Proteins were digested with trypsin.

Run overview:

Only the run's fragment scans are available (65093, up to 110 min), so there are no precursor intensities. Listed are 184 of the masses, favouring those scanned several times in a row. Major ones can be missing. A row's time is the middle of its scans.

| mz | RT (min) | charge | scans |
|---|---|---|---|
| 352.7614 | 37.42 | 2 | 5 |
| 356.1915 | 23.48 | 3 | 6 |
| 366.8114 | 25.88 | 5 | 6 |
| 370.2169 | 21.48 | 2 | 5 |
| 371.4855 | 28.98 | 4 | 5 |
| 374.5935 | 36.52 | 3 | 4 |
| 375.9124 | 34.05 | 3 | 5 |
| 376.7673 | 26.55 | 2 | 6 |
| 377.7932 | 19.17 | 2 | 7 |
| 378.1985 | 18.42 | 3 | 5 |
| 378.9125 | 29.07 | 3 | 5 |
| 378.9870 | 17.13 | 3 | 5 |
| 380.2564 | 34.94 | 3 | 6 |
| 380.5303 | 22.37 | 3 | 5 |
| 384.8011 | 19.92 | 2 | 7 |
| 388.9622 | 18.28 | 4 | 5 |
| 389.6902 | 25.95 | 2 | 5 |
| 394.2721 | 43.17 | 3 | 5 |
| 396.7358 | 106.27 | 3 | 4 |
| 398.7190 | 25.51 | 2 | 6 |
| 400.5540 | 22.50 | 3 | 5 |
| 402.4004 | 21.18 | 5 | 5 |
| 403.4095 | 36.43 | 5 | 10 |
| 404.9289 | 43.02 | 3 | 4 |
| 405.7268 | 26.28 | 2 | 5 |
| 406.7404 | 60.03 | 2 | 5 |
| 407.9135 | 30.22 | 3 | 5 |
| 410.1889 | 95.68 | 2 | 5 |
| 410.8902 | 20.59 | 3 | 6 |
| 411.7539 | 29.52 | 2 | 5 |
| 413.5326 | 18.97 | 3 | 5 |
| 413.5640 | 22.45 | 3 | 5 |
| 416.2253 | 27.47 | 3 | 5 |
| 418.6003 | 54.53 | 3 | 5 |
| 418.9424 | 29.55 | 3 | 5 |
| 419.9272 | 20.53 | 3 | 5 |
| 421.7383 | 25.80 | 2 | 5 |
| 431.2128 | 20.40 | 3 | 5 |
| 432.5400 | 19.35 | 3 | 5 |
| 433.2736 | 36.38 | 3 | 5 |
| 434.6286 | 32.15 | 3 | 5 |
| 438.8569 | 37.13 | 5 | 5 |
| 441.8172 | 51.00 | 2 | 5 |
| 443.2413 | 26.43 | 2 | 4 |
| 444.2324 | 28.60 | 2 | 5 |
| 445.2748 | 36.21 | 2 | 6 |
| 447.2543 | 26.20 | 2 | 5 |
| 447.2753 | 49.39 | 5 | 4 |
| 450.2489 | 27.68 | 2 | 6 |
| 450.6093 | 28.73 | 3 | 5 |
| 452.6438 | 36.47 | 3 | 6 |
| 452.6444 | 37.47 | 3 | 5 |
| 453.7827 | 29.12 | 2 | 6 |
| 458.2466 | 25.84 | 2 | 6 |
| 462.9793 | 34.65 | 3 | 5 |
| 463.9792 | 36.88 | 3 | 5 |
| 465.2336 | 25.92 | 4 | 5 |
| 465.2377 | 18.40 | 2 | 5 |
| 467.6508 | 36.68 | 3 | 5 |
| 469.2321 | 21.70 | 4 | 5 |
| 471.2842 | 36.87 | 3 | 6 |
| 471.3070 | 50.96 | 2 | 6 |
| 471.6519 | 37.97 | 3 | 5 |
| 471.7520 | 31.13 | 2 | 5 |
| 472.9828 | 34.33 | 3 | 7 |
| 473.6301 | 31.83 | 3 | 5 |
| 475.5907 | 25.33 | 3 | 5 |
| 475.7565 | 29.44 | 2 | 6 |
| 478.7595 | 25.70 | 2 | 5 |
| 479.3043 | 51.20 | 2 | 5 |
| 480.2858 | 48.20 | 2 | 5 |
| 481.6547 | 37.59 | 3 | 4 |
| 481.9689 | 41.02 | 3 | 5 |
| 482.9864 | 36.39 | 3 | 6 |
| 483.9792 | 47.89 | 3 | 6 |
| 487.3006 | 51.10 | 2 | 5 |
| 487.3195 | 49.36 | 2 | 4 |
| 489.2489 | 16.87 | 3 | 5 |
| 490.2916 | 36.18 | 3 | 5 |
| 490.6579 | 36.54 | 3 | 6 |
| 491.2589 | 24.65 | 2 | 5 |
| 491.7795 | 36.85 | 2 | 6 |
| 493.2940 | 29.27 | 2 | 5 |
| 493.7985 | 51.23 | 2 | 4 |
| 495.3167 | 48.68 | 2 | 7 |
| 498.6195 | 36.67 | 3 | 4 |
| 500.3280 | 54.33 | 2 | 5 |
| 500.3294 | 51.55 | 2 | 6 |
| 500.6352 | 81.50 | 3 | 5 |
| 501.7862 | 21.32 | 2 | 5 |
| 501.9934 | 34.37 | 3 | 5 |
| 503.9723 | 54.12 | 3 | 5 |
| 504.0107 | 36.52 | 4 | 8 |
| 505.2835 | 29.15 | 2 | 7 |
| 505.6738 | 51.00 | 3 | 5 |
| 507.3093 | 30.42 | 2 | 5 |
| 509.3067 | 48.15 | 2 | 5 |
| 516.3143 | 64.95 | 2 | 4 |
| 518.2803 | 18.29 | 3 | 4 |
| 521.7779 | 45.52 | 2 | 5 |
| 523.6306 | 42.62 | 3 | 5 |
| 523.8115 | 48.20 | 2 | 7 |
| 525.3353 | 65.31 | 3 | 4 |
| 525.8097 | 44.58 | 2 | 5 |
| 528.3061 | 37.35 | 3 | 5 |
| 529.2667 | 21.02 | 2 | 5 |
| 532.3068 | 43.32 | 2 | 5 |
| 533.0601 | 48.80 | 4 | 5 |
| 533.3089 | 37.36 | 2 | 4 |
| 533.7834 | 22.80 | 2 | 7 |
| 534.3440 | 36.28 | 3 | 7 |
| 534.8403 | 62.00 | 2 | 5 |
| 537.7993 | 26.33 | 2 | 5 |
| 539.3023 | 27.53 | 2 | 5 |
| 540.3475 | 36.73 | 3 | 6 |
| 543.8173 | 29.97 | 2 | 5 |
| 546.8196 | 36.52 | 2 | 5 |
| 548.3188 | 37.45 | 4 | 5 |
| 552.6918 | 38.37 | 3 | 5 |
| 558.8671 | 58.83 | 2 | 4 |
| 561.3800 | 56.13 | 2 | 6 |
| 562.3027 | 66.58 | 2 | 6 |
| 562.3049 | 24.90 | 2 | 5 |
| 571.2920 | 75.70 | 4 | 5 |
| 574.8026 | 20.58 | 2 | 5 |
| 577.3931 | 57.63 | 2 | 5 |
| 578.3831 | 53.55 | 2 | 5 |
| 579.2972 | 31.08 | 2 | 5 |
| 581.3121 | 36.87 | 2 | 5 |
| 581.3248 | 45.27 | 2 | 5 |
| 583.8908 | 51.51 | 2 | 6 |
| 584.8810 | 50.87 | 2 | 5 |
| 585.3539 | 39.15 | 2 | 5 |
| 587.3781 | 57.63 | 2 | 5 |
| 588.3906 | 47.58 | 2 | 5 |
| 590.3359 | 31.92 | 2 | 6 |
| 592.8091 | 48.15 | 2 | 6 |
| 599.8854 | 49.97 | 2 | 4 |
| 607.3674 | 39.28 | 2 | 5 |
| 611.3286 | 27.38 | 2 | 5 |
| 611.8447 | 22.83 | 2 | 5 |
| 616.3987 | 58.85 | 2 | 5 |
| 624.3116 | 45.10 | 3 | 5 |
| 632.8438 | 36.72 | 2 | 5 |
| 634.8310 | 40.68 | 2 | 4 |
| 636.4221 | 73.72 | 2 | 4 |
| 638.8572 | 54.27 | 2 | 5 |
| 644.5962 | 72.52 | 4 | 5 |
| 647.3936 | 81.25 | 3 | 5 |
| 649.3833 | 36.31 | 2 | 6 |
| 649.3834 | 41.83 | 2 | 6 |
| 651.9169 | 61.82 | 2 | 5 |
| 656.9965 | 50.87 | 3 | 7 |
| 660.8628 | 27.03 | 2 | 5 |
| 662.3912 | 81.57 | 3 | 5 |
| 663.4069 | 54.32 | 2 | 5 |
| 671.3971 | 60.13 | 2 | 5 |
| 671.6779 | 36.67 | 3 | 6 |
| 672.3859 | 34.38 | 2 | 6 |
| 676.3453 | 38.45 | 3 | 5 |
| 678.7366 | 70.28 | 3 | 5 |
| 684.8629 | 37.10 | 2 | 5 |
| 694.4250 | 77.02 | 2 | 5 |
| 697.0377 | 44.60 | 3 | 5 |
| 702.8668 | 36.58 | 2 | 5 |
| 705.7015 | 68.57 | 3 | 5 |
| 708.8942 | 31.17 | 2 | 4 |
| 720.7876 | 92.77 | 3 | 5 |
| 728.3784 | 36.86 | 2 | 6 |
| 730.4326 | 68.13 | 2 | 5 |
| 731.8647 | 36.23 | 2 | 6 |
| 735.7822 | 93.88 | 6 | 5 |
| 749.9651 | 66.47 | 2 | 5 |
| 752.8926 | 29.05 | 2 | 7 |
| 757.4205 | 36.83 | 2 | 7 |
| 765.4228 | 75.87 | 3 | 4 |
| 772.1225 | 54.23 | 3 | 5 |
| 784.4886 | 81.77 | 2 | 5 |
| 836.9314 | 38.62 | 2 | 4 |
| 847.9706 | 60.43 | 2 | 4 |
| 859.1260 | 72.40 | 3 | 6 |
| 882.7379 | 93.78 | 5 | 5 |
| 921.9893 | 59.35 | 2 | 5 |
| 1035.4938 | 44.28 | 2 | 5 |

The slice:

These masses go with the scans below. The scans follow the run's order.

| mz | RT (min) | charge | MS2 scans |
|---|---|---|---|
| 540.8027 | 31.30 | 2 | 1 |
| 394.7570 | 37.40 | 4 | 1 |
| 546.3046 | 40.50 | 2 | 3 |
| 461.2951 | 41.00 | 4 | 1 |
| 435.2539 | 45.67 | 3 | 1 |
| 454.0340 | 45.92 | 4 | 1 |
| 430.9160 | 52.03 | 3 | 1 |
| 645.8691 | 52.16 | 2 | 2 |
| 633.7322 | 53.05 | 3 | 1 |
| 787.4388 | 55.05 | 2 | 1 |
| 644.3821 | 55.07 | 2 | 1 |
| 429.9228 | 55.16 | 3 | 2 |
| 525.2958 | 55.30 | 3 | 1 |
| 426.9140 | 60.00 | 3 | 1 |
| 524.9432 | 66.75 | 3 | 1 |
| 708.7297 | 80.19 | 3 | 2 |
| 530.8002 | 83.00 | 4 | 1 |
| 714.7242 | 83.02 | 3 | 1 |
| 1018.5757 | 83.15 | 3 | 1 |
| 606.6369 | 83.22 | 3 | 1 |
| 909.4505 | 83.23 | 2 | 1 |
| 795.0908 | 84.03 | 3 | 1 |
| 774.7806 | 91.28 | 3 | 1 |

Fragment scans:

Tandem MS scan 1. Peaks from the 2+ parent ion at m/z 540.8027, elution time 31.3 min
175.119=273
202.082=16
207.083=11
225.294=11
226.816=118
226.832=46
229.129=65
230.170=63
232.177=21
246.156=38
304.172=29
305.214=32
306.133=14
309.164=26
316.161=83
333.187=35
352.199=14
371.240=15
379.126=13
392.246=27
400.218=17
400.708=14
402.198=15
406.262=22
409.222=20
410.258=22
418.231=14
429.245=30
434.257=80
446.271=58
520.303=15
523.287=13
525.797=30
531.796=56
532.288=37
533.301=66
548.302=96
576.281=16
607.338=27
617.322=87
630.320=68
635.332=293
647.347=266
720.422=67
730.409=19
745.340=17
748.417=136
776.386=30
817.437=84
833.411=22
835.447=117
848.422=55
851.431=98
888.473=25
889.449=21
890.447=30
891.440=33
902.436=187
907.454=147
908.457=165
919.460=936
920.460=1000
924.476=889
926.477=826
Shortlist: {"(tmtpro)-ENSLSAR": 0.99}
Fragment assignments: y1 at 175.119; y2-NH3 at 229.129; y2 at 246.156; tag ion at 305.214; y3-NH3 at 316.161; y3 at 333.187; int. NSLS at 402.198; a1 at 406.262; y4-NH3 at 429.245; b1 at 434.257; y4 at 446.271; a2 at 520.303; prec-H2O^2 at 531.796; prec-NH3^2 at 532.288; y5 at 533.301; b2 at 548.302; a3 at 607.338; b3-H2O at 617.322; y6-NH3 at 630.320; b3 at 635.332; y6 at 647.347; a4 at 720.422; b4-H2O at 730.409; b4 at 748.417; b5-H2O at 817.437; b5 at 835.447; b6-H2O at 888.473; b6-NH3 at 889.449

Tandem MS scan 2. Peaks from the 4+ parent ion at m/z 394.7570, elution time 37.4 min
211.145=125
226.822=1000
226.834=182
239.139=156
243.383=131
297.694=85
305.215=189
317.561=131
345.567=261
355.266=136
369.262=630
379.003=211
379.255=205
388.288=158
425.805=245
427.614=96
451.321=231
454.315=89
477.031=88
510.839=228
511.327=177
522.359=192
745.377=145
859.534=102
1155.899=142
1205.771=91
Shortlist: none found

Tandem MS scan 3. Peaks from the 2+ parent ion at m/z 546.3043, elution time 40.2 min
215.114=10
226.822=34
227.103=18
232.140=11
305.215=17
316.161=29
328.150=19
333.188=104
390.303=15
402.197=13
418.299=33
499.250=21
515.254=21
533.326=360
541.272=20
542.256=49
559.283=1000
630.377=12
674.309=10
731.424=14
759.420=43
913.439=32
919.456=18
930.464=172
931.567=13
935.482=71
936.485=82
Shortlist: {"(tmtpro)-LDPETGR": 0.98}
Fragment assignments: y2-NH3 at 215.114; int. PE at 227.103; y2 at 232.140; tag ion at 305.215; y3-NH3 at 316.161; int. PET at 328.150; y3 at 333.188; a1 at 390.303; b1 at 418.299; b2 at 533.326; y5-H2O at 541.272; y5-NH3 at 542.256; y5 at 559.283; b3 at 630.377; y6 at 674.309; a4 at 731.424; b4 at 759.420

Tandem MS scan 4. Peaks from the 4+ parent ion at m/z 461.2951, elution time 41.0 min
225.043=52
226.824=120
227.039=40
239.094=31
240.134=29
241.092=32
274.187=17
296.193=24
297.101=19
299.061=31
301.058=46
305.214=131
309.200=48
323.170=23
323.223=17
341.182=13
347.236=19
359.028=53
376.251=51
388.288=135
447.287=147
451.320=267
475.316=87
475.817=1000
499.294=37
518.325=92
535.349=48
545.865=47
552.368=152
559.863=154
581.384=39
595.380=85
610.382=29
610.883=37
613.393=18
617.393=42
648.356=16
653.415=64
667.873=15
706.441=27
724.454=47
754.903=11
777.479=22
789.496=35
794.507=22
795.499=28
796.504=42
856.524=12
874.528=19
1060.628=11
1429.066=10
Shortlist: {"(tmtpro)-AAAK(tmtpro)PAATTK(tmtpro)": 0.99}
Fragment assignments: int. PAA at 240.134; tag ion at 305.214; int. PAAT at 341.182; b1 at 376.251; b2 at 447.287; y1 at 451.320; b4^2 at 475.817; b3 at 518.325; y2 at 552.368; b6^2 at 559.863; b7^2 at 595.380; y3 at 653.415; y4-H2O at 706.441; y4 at 724.454; y5-H2O at 777.479; y6-H2O at 874.528

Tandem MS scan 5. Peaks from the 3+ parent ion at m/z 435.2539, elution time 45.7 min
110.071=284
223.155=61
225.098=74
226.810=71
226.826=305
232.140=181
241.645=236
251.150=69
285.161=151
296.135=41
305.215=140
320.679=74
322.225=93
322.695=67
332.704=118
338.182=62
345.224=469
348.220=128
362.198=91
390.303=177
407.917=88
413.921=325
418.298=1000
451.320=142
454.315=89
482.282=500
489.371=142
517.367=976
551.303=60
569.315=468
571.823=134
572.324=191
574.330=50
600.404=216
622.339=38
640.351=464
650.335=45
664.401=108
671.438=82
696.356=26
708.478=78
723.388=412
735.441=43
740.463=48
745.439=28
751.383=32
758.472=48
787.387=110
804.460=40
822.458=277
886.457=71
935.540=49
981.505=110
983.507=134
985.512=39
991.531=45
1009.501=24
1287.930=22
Shortlist: {"(tmtpro)-LVM(ox)ASHLGR": 0.50, "(tmtpro)-IVM(ox)ASHLGR": 0.50}
Fragment assignments for the leading candidate: immonium H at 110.071; int. HL-CO at 223.155; int. SH at 225.098; y2 at 232.140; y4^2 at 241.645; int. HL at 251.150; y5^2 at 285.161; int. ASH at 296.135; tag ion at 305.215; y6^2 at 320.679; int. SHL at 338.182; y3 at 345.224; a1 at 390.303; prec-CH4SO^3 at 413.921; b1 at 418.298; y4 at 482.282; a2 at 489.371; b2 at 517.367; y5-H2O at 551.303; y5 at 569.315; b3-CH4SO at 600.404; y6-H2O at 622.339; y6 at 640.351; b3 at 664.401; b4-CH4SO at 671.438; y7-CH4SO at 723.388; b4 at 735.441; b5-CH4SO at 758.472; y7 at 787.387; b5-H2O at 804.460; y8-CH4SO at 822.458; y8 at 886.457

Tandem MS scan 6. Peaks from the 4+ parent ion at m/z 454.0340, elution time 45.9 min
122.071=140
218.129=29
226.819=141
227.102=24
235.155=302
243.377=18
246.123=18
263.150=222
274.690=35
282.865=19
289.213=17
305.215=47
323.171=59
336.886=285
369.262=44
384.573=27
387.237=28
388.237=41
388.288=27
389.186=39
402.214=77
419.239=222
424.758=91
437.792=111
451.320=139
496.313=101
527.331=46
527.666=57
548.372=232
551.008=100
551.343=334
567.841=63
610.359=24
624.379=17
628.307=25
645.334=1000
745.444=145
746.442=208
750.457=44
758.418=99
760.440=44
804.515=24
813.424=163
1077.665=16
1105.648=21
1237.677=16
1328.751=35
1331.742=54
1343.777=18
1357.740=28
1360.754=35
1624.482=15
Shortlist: {"(tmtpro)-K(tmtpro)HLYDPK(tmtpro)": 0.60}
Fragment assignments: y2^2 at 274.690; tag ion at 305.215; b1^2 at 369.262; b2^2 at 437.792; y1 at 451.320; y2 at 548.372; b5-H2O^2 at 624.379

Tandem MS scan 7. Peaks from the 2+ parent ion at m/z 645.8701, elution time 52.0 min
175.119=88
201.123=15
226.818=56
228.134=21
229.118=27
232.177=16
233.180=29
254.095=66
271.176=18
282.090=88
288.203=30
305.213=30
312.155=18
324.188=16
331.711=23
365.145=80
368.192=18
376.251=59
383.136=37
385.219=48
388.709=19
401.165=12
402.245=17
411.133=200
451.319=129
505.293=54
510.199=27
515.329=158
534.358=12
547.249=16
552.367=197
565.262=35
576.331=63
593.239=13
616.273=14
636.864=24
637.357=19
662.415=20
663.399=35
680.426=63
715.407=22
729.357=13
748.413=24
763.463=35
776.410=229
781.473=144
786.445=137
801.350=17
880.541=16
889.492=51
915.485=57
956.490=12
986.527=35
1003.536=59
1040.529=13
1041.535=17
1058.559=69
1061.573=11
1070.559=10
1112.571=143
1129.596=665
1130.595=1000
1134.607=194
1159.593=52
Shortlist: {"(tmtpro)-AEAAEINLR": 0.99}
Fragment assignments: y1 at 175.119; y2-NH3 at 271.176; y2 at 288.203; tag ion at 305.213; b1 at 376.251; y3-NH3 at 385.219; int. EAAE at 401.165; y3 at 402.245; b2 at 505.293; y4 at 515.329; b3 at 576.331; prec-H2O^2 at 636.864; prec-NH3^2 at 637.357; y6 at 715.407; a5 at 748.413; b5 at 776.410; y7 at 786.445; b6 at 889.492; y8 at 915.485; b7 at 1003.536

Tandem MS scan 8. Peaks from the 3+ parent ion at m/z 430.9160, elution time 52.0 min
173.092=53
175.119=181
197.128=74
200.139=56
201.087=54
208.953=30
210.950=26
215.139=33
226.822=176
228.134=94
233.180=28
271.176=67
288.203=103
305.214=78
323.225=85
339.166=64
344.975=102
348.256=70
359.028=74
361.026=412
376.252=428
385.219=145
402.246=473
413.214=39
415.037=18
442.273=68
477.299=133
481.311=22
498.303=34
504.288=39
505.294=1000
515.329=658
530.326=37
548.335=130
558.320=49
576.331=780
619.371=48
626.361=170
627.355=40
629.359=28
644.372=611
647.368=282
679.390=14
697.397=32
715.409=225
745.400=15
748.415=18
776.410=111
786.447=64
The same neutral mass as scan 7, at another charge and at about the same time. The peaks in common include scan 7's b3, b5, y1, y2, y3, y4, y6 and y7.
Shortlist: {"(tmtpro)-AEAAEINLR": 0.99}
Fragment assignments: int. EA-CO at 173.092; y1 at 175.119; int. IN-CO at 200.139; int. EA at 201.087; int. IN at 228.134; y2-NH3 at 271.176; y2 at 288.203; tag ion at 305.214; a1 at 348.256; b1 at 376.252; y3-NH3 at 385.219; y3 at 402.246; a2 at 477.299; y4-NH3 at 498.303; b2 at 505.294; y4 at 515.329; a3 at 548.335; b3-H2O at 558.320; b3 at 576.331; a4 at 619.371; y5-H2O at 626.361; b4-H2O at 629.359; y5 at 644.372; b4 at 647.368; y6-H2O at 697.397; y6 at 715.409; a5 at 748.415; b5 at 776.410; y7 at 786.447

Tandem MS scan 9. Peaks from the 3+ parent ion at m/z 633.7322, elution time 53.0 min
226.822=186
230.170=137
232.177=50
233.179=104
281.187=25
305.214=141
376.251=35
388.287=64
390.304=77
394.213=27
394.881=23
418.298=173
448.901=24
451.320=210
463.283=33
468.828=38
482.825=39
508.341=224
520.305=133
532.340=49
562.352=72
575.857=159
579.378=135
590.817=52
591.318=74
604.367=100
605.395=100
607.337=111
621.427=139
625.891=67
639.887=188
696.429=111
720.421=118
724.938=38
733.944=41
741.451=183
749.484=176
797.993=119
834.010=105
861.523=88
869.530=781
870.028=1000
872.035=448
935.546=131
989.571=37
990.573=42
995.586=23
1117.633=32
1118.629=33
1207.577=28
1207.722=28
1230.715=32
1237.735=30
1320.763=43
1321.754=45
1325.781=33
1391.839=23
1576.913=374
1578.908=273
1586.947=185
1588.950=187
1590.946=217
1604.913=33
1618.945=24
Shortlist: {"(tmtpro)-INK(tmtpro)GEGALGK(tmtpro)": 0.75, "(tmtpro)-INK(tmtpro)GEGAIGK(tmtpro)": 0.20}
Fragment assignments for the leading candidate: tag ion at 305.214; a1 at 390.304; b1 at 418.298; y1 at 451.320; b3^2 at 482.825; y2 at 508.341; b2 at 532.340; b5^2 at 575.857; b6^2 at 604.367; y3 at 621.427; b7^2 at 639.887; b8^2 at 696.429; b9^2 at 724.938; y9^2 at 741.451; y5 at 749.484; y7 at 935.546; b6 at 1207.722; b8 at 1391.839

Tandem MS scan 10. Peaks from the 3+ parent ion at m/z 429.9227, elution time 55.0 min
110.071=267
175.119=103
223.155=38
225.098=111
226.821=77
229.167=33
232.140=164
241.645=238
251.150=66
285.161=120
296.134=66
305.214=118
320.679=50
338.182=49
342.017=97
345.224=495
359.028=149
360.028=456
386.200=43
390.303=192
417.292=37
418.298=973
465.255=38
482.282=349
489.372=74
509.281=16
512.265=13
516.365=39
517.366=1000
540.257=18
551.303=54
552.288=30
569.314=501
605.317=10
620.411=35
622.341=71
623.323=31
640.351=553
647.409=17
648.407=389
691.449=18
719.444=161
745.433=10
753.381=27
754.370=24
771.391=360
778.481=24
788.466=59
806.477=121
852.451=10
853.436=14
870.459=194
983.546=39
Shortlist: {"(tmtpro)-LVMASHLGR": 0.50, "(tmtpro)-IVMASHLGR": 0.50}
Fragment assignments for the leading candidate: immonium H at 110.071; y1 at 175.119; int. HL-CO at 223.155; int. SH at 225.098; y2 at 232.140; y4^2 at 241.645; int. HL at 251.150; y5^2 at 285.161; int. ASH at 296.134; tag ion at 305.214; y6^2 at 320.679; int. SHL at 338.182; y3 at 345.224; y7^2 at 386.200; a1 at 390.303; b1 at 418.298; y4-NH3 at 465.255; y4 at 482.282; a2 at 489.372; b2 at 517.366; y5-H2O at 551.303; y5-NH3 at 552.288; y5 at 569.314; a3 at 620.411; y6-H2O at 622.341; y6-NH3 at 623.323; y6 at 640.351; b3 at 648.407; a4 at 691.449; b4 at 719.444; y7-H2O at 753.381; y7-NH3 at 754.370; y7 at 771.391; a5 at 778.481; b5-H2O at 788.466; b5 at 806.477; y8-H2O at 852.451; y8-NH3 at 853.436; y8 at 870.459

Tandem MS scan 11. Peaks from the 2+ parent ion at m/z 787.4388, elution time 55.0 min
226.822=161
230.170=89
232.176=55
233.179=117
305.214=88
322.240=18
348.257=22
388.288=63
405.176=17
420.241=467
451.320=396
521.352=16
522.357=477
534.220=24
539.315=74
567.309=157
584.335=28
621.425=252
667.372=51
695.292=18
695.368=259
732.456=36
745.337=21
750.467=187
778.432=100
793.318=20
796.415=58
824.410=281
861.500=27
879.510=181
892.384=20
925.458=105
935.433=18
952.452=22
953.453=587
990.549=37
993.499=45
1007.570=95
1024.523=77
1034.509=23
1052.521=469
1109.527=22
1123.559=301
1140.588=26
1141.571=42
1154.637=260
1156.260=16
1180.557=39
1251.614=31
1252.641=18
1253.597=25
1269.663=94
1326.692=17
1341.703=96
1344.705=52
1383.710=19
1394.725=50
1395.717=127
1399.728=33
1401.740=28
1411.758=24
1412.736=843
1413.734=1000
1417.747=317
Shortlist: {"(tmtpro)-DFQEEVAK(tmtpro)": 0.99}
Fragment assignments: tag ion at 305.214; int. FQE at 405.176; b1 at 420.241; y1 at 451.320; y2 at 522.357; int. FQEE at 534.220; a2 at 539.315; b2 at 567.309; y3 at 621.425; a3 at 667.372; b3 at 695.368; y4-H2O at 732.456; y4 at 750.467; prec-H2O^2 at 778.432; a4 at 796.415; b4 at 824.410; y5-H2O at 861.500; y5 at 879.510; a5 at 925.458; b5-H2O at 935.433; b5 at 953.453; y6-NH3 at 990.549; y6 at 1007.570; a6 at 1024.523; b6-H2O at 1034.509; b6 at 1052.521; b7 at 1123.559; y7 at 1154.637

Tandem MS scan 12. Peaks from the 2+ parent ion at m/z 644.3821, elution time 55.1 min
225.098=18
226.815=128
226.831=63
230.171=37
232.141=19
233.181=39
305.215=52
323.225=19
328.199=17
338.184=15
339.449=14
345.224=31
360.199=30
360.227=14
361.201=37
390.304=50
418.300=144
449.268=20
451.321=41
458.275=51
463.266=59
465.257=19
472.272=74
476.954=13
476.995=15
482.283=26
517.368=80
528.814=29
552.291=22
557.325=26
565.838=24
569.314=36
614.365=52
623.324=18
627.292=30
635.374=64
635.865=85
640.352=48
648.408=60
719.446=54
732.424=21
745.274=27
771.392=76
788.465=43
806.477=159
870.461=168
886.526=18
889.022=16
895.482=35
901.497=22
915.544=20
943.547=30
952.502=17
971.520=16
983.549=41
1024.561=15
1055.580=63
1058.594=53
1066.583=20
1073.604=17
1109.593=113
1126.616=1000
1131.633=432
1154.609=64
Shortlist: {"(tmtpro)-LVMASHLGR": 0.50, "(tmtpro)-IVMASHLGR": 0.50}
Fragment assignments for the leading candidate: y2 at 232.141; tag ion at 305.215; y3-NH3 at 328.199; int. SHL at 338.184; y3 at 345.224; a1 at 390.304; b1 at 418.300; b6-H2O^2 at 463.266; y4-NH3 at 465.257; b6^2 at 472.272; y4 at 482.283; b2 at 517.368; b7^2 at 528.814; y5-NH3 at 552.291; b8^2 at 557.325; y5 at 569.314; y6-NH3 at 623.324; prec-H2O^2 at 635.374; prec-NH3^2 at 635.865; y6 at 640.352; b3 at 648.408; b4 at 719.446; y7 at 771.392; b5-H2O at 788.465; b5 at 806.477; y8 at 870.461

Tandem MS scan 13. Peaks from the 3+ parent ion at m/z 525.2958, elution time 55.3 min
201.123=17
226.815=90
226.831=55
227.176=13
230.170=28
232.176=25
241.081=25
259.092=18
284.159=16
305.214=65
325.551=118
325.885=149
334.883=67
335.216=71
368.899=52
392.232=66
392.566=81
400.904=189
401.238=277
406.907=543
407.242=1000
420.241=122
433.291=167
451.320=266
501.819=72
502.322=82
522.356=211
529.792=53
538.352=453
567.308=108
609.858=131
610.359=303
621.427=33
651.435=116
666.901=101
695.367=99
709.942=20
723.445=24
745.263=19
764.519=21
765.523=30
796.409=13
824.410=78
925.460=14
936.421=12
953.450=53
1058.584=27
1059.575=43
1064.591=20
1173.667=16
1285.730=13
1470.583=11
Same neutral mass as scan 11, at another charge and at about the same time. Shared peaks include that scan's b1, b2, b3, b4, b5, y1, y2 and y3.
Shortlist: {"(tmtpro)-DFQEEVAK(tmtpro)": 0.99}
Fragment assignments: tag ion at 305.214; b1 at 420.241; y1 at 451.320; y2 at 522.356; b2 at 567.308; y3 at 621.427; b3 at 695.367; a4 at 796.409; b4 at 824.410; a5 at 925.460; b5-NH3 at 936.421; b5 at 953.450

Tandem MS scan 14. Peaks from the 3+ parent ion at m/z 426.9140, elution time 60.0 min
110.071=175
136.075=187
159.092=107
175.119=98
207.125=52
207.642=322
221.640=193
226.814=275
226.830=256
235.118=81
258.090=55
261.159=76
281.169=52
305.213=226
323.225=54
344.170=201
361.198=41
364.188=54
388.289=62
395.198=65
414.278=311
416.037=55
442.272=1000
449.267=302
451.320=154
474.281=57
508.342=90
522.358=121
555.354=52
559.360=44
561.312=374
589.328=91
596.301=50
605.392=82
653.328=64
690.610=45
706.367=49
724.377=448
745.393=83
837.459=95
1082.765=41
Shortlist: {"(tmtpro)-HIYSIWR": 0.99}
Fragment assignments: immonium H at 110.071; immonium Y at 136.075; immonium W at 159.092; y1 at 175.119; b1^2 at 221.640; tag ion at 305.213; y2-NH3 at 344.170; y2 at 361.198; int. IYS at 364.188; a1 at 414.278; b1 at 442.272; y3 at 474.281; b2 at 555.354; y4 at 561.312; y5-H2O at 706.367; y5 at 724.377; y6 at 837.459

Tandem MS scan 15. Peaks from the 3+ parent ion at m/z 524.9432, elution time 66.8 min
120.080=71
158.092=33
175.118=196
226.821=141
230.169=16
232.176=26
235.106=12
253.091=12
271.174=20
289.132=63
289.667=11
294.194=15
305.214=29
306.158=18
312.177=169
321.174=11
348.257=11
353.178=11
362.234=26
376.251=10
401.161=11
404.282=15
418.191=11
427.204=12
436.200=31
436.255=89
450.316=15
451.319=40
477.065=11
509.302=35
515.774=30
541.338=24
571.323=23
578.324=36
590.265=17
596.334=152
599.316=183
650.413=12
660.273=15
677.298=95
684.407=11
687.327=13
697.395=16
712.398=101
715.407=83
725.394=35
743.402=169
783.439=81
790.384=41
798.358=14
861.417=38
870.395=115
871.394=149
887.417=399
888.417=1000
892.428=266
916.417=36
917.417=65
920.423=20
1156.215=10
Shortlist: {"(tmtpro)-MYLALSYDHR": 0.99}
Fragment assignments: y1-NH3 at 158.092; y1 at 175.118; tag ion at 305.214; y2 at 312.177; y3 at 427.204; b1 at 436.255; a2 at 571.323; y4 at 590.265; b2 at 599.316; y5-NH3 at 660.273; y5 at 677.298; a3 at 684.407; b3 at 712.398; b4 at 783.439; y6 at 790.384; y7 at 861.417

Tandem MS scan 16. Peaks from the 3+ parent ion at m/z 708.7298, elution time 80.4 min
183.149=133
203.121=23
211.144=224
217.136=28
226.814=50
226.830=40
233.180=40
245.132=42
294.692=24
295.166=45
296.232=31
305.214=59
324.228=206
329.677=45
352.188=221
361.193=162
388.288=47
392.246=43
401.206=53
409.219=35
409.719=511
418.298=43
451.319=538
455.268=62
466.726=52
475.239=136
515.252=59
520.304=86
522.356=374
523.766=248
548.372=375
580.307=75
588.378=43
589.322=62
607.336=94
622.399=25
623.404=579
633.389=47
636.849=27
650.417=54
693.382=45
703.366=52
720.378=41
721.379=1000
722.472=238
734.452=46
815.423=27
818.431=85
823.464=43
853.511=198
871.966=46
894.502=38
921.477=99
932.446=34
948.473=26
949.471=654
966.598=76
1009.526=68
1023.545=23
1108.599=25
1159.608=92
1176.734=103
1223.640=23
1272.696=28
Shortlist: {"(tmtpro)-INTW(kyn)ADVNPAWPK(tmtpro)": 0.90}
Fragment assignments: tag ion at 305.214; b1 at 418.298; y1 at 451.319; y2 at 548.372; y8-NH3^2 at 607.336; b3 at 633.389; y3 at 734.452; b4 at 823.464; b5 at 894.502; b6 at 1009.526; b7 at 1108.599

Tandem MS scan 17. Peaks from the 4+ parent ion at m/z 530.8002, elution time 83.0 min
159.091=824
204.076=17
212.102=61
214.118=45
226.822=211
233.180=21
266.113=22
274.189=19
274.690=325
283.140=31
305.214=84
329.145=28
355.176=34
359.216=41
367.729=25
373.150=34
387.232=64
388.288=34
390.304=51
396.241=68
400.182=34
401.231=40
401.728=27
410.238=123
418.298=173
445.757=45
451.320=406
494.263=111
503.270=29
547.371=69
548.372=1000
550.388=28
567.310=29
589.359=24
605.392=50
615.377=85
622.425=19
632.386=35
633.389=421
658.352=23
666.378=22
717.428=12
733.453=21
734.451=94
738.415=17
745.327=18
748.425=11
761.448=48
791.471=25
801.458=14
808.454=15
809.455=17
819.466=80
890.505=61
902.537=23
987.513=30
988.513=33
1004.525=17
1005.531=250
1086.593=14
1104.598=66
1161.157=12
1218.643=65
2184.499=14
Compared with scan 16, the neutral mass is about 4.00 Da lighter. The peaks in common include that scan's b1, b3, y1, y2 and y3. Moved by the same mass: that scan's b4 to 819.466, b5 to 890.505, b6 to 1005.531, b7 to 1104.598.
Shortlist: {"(tmtpro)-INTWADVNPAWPK(tmtpro)": 0.99}
Fragment assignments: immonium W at 159.091; int. NP at 212.102; int. VN at 214.118; y2^2 at 274.690; int. NPA at 283.140; tag ion at 305.214; int. DVN at 329.145; int. PAW at 355.176; y3-NH3^2 at 359.216; y3^2 at 367.729; int. WAD at 373.150; a1 at 390.304; int. ADVN at 400.182; b1 at 418.298; y1 at 451.320; y2 at 548.372; a3 at 605.392; b3-H2O at 615.377; b3 at 633.389; y3-NH3 at 717.428; y3 at 734.451; a4 at 791.471; b4-H2O at 801.458; b4 at 819.466; b5 at 890.505; y5 at 902.537; b6-H2O at 987.513; b6-NH3 at 988.513; b6 at 1005.531; b7-H2O at 1086.593; b7 at 1104.598; b8 at 1218.643

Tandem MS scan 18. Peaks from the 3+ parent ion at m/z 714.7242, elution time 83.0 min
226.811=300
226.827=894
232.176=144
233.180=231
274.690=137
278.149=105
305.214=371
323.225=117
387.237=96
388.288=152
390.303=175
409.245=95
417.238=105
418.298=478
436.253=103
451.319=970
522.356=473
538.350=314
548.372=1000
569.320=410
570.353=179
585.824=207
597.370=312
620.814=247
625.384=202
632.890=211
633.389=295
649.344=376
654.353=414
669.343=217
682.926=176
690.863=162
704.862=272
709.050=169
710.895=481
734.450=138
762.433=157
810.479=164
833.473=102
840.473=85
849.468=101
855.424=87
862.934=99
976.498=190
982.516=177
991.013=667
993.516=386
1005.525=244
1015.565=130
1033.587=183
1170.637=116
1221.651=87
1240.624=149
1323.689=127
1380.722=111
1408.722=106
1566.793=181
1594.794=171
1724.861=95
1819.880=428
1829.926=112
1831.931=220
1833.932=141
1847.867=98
Shortlist: no confident match

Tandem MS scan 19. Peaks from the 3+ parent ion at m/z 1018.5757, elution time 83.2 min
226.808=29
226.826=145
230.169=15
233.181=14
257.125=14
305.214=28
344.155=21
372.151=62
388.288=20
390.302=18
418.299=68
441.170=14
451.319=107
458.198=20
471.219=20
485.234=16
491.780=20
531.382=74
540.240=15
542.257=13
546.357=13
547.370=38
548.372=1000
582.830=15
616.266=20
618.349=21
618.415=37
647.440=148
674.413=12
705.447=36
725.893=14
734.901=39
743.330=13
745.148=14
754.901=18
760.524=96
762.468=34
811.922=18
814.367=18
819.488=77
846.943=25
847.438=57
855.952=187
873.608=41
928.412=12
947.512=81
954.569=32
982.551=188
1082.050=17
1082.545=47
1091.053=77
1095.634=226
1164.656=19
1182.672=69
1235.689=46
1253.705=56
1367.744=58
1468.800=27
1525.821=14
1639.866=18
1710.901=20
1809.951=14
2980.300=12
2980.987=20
Shortlist: {"(tmtpro)-IISSGGYISANTGNAVDANAILVPK(tmtpro)": 0.99}
Fragment assignments: int. ANA at 257.125; tag ion at 305.214; int. ANTG at 344.155; int. DANA at 372.151; a1 at 390.302; b1 at 418.299; y1 at 451.319; b2 at 531.382; y2 at 548.372; b3 at 618.415; y3 at 647.440; b4 at 705.447; y4 at 760.524; b5 at 762.468; b6 at 819.488; y5 at 873.608; b7 at 982.551; b8 at 1095.634; b9-H2O at 1164.656; b9 at 1182.672; b10-H2O at 1235.689; b10 at 1253.705; b11 at 1367.744; b12 at 1468.800; b13 at 1525.821; b14 at 1639.866; b15 at 1710.901; b16 at 1809.951

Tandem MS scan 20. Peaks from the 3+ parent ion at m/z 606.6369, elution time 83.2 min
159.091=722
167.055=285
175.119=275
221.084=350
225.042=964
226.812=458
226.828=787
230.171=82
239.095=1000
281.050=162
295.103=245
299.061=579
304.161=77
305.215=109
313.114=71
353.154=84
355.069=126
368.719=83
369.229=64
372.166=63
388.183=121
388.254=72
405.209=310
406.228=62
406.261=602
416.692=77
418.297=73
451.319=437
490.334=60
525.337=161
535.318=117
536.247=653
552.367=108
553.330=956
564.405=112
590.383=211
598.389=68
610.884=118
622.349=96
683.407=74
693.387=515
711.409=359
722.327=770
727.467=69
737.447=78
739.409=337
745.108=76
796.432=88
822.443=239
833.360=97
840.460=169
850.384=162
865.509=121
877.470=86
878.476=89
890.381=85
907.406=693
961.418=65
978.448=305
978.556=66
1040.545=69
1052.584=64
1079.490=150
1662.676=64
Shortlist: {"(tmtpro)-TFWTAGQWMTER": 0.99}
Fragment assignments: immonium W at 159.091; y1 at 175.119; y2 at 304.161; tag ion at 305.215; y5-NH3^2 at 353.154; int. GQW at 372.166; y3-NH3 at 388.183; y3 at 405.209; b1 at 406.261; y6-H2O^2 at 416.692; a2 at 525.337; b2-H2O at 535.318; y4 at 536.247; b2 at 553.330; a3 at 711.409; y5 at 722.327; b3 at 739.409; b4-H2O at 822.443; y6-NH3 at 833.360; b4 at 840.460; y6 at 850.384; y7-NH3 at 890.381; y7 at 907.406; y8-NH3 at 961.418; y8 at 978.448; y9 at 1079.490

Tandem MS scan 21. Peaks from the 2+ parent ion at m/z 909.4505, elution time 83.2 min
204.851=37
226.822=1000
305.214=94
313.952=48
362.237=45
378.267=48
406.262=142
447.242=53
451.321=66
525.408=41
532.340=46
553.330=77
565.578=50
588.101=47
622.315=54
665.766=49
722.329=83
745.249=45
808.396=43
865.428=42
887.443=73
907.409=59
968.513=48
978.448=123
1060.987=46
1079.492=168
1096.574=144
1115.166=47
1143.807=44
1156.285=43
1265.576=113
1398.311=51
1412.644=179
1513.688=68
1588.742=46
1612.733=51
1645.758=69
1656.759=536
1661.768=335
The same neutral mass as scan 20, in a different charge state and at about the same time. Shared peaks include scan 20's b1, b2, y5, y7, y8 and y9.
Shortlist: {"(tmtpro)-TFWTAGQWMTER": 0.99}
Fragment assignments: tag ion at 305.214; a1 at 378.267; b1 at 406.262; b2 at 553.330; y5 at 722.329; y7 at 907.409; b6 at 968.513; y8 at 978.448; y9 at 1079.492; b7 at 1096.574; y10 at 1265.576; y11 at 1412.644

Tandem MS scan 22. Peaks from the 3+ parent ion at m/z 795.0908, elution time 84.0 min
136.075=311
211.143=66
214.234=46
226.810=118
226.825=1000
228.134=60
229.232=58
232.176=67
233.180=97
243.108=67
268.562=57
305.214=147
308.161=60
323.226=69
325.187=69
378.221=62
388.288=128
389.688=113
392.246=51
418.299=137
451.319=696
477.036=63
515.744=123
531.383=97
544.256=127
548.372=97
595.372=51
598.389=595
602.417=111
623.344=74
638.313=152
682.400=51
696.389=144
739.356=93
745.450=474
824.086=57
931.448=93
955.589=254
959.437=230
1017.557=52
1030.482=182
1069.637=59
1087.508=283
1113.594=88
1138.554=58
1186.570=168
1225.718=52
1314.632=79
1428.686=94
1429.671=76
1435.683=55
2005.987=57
Shortlist: {"(tmtpro)-SMN(deam)TGYAGVQNPLFFK(tmtpro)": 0.98}
Fragment assignments: immonium Y at 136.075; int. PL at 211.143; int. VQ at 228.134; int. QN at 243.108; tag ion at 305.214; int. NPL at 325.187; b1 at 392.246; y1 at 451.319; y2 at 598.389; b3 at 638.313; b4 at 739.356; y3 at 745.450; a6 at 931.448; y5 at 955.589; b6 at 959.437; b7 at 1030.482; y6 at 1069.637; b8 at 1087.508; b9 at 1186.570; b10 at 1314.632; b11 at 1428.686

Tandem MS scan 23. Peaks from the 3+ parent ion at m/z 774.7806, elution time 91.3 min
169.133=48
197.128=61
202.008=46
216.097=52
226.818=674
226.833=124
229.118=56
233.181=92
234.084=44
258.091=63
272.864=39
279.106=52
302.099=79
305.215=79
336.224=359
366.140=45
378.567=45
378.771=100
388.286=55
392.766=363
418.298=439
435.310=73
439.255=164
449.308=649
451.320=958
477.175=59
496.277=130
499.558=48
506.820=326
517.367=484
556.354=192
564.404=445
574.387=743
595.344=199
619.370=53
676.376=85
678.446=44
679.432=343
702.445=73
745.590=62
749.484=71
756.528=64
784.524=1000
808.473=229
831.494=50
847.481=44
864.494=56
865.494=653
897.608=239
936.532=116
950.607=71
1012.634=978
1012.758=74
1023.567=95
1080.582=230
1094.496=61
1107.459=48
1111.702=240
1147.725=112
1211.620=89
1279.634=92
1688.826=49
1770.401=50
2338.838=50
Shortlist: {"(tmtpro)-LVGPLIDVMGSAGEDLK(tmtpro)": 0.99}
Fragment assignments: int. GSA at 216.097; int. ID at 229.118; int. GED at 302.099; tag ion at 305.215; b1 at 418.298; int. PLID at 439.255; y1 at 451.320; b2 at 517.367; y2 at 564.404; b3 at 574.387; y3 at 679.432; a5 at 756.528; b5 at 784.524; y4 at 808.473; y5-H2O at 847.481; y5 at 865.494; b6 at 897.608; y6 at 936.532; b7 at 1012.634; y7 at 1023.567; y8 at 1080.582; b8 at 1111.702; y9 at 1211.620

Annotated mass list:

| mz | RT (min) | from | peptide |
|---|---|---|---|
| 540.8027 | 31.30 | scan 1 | (tmtpro)-ENSLSAR |
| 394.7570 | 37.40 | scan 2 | unlabelled |
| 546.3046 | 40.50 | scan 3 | (tmtpro)-LDPETGR |
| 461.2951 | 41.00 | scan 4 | (tmtpro)-AAAK(tmtpro)PAATTK(tmtpro) |
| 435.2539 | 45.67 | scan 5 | (tmtpro)-LVM(ox)ASHLGR (I or L uncertain) |
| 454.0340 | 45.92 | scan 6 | (tmtpro)-K(tmtpro)HLYDPK(tmtpro) (uncertain) |
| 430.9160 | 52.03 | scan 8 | (tmtpro)-AEAAEINLR |
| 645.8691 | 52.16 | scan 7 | (tmtpro)-AEAAEINLR |
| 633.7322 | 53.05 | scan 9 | (tmtpro)-INK(tmtpro)GEGALGK(tmtpro) (I or L uncertain) |
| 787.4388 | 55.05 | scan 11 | (tmtpro)-DFQEEVAK(tmtpro) |
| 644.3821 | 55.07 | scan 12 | (tmtpro)-LVMASHLGR (I or L uncertain) |
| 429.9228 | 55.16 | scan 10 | (tmtpro)-LVMASHLGR (I or L uncertain) |
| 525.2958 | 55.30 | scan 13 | (tmtpro)-DFQEEVAK(tmtpro) |
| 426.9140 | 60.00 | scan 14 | (tmtpro)-HIYSIWR |
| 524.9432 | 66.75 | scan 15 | (tmtpro)-MYLALSYDHR |
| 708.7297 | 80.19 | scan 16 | (tmtpro)-INTW(kyn)ADVNPAWPK(tmtpro) |
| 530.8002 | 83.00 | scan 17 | (tmtpro)-INTWADVNPAWPK(tmtpro) |
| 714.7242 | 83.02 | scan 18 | unlabelled |
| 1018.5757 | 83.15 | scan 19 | (tmtpro)-IISSGGYISANTGNAVDANAILVPK(tmtpro) |
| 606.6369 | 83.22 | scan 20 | (tmtpro)-TFWTAGQWMTER |
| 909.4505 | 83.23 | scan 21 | (tmtpro)-TFWTAGQWMTER |
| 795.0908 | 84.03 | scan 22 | (tmtpro)-SMN(deam)TGYAGVQNPLFFK(tmtpro) |
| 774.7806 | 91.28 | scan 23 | (tmtpro)-LVGPLIDVMGSAGEDLK(tmtpro) |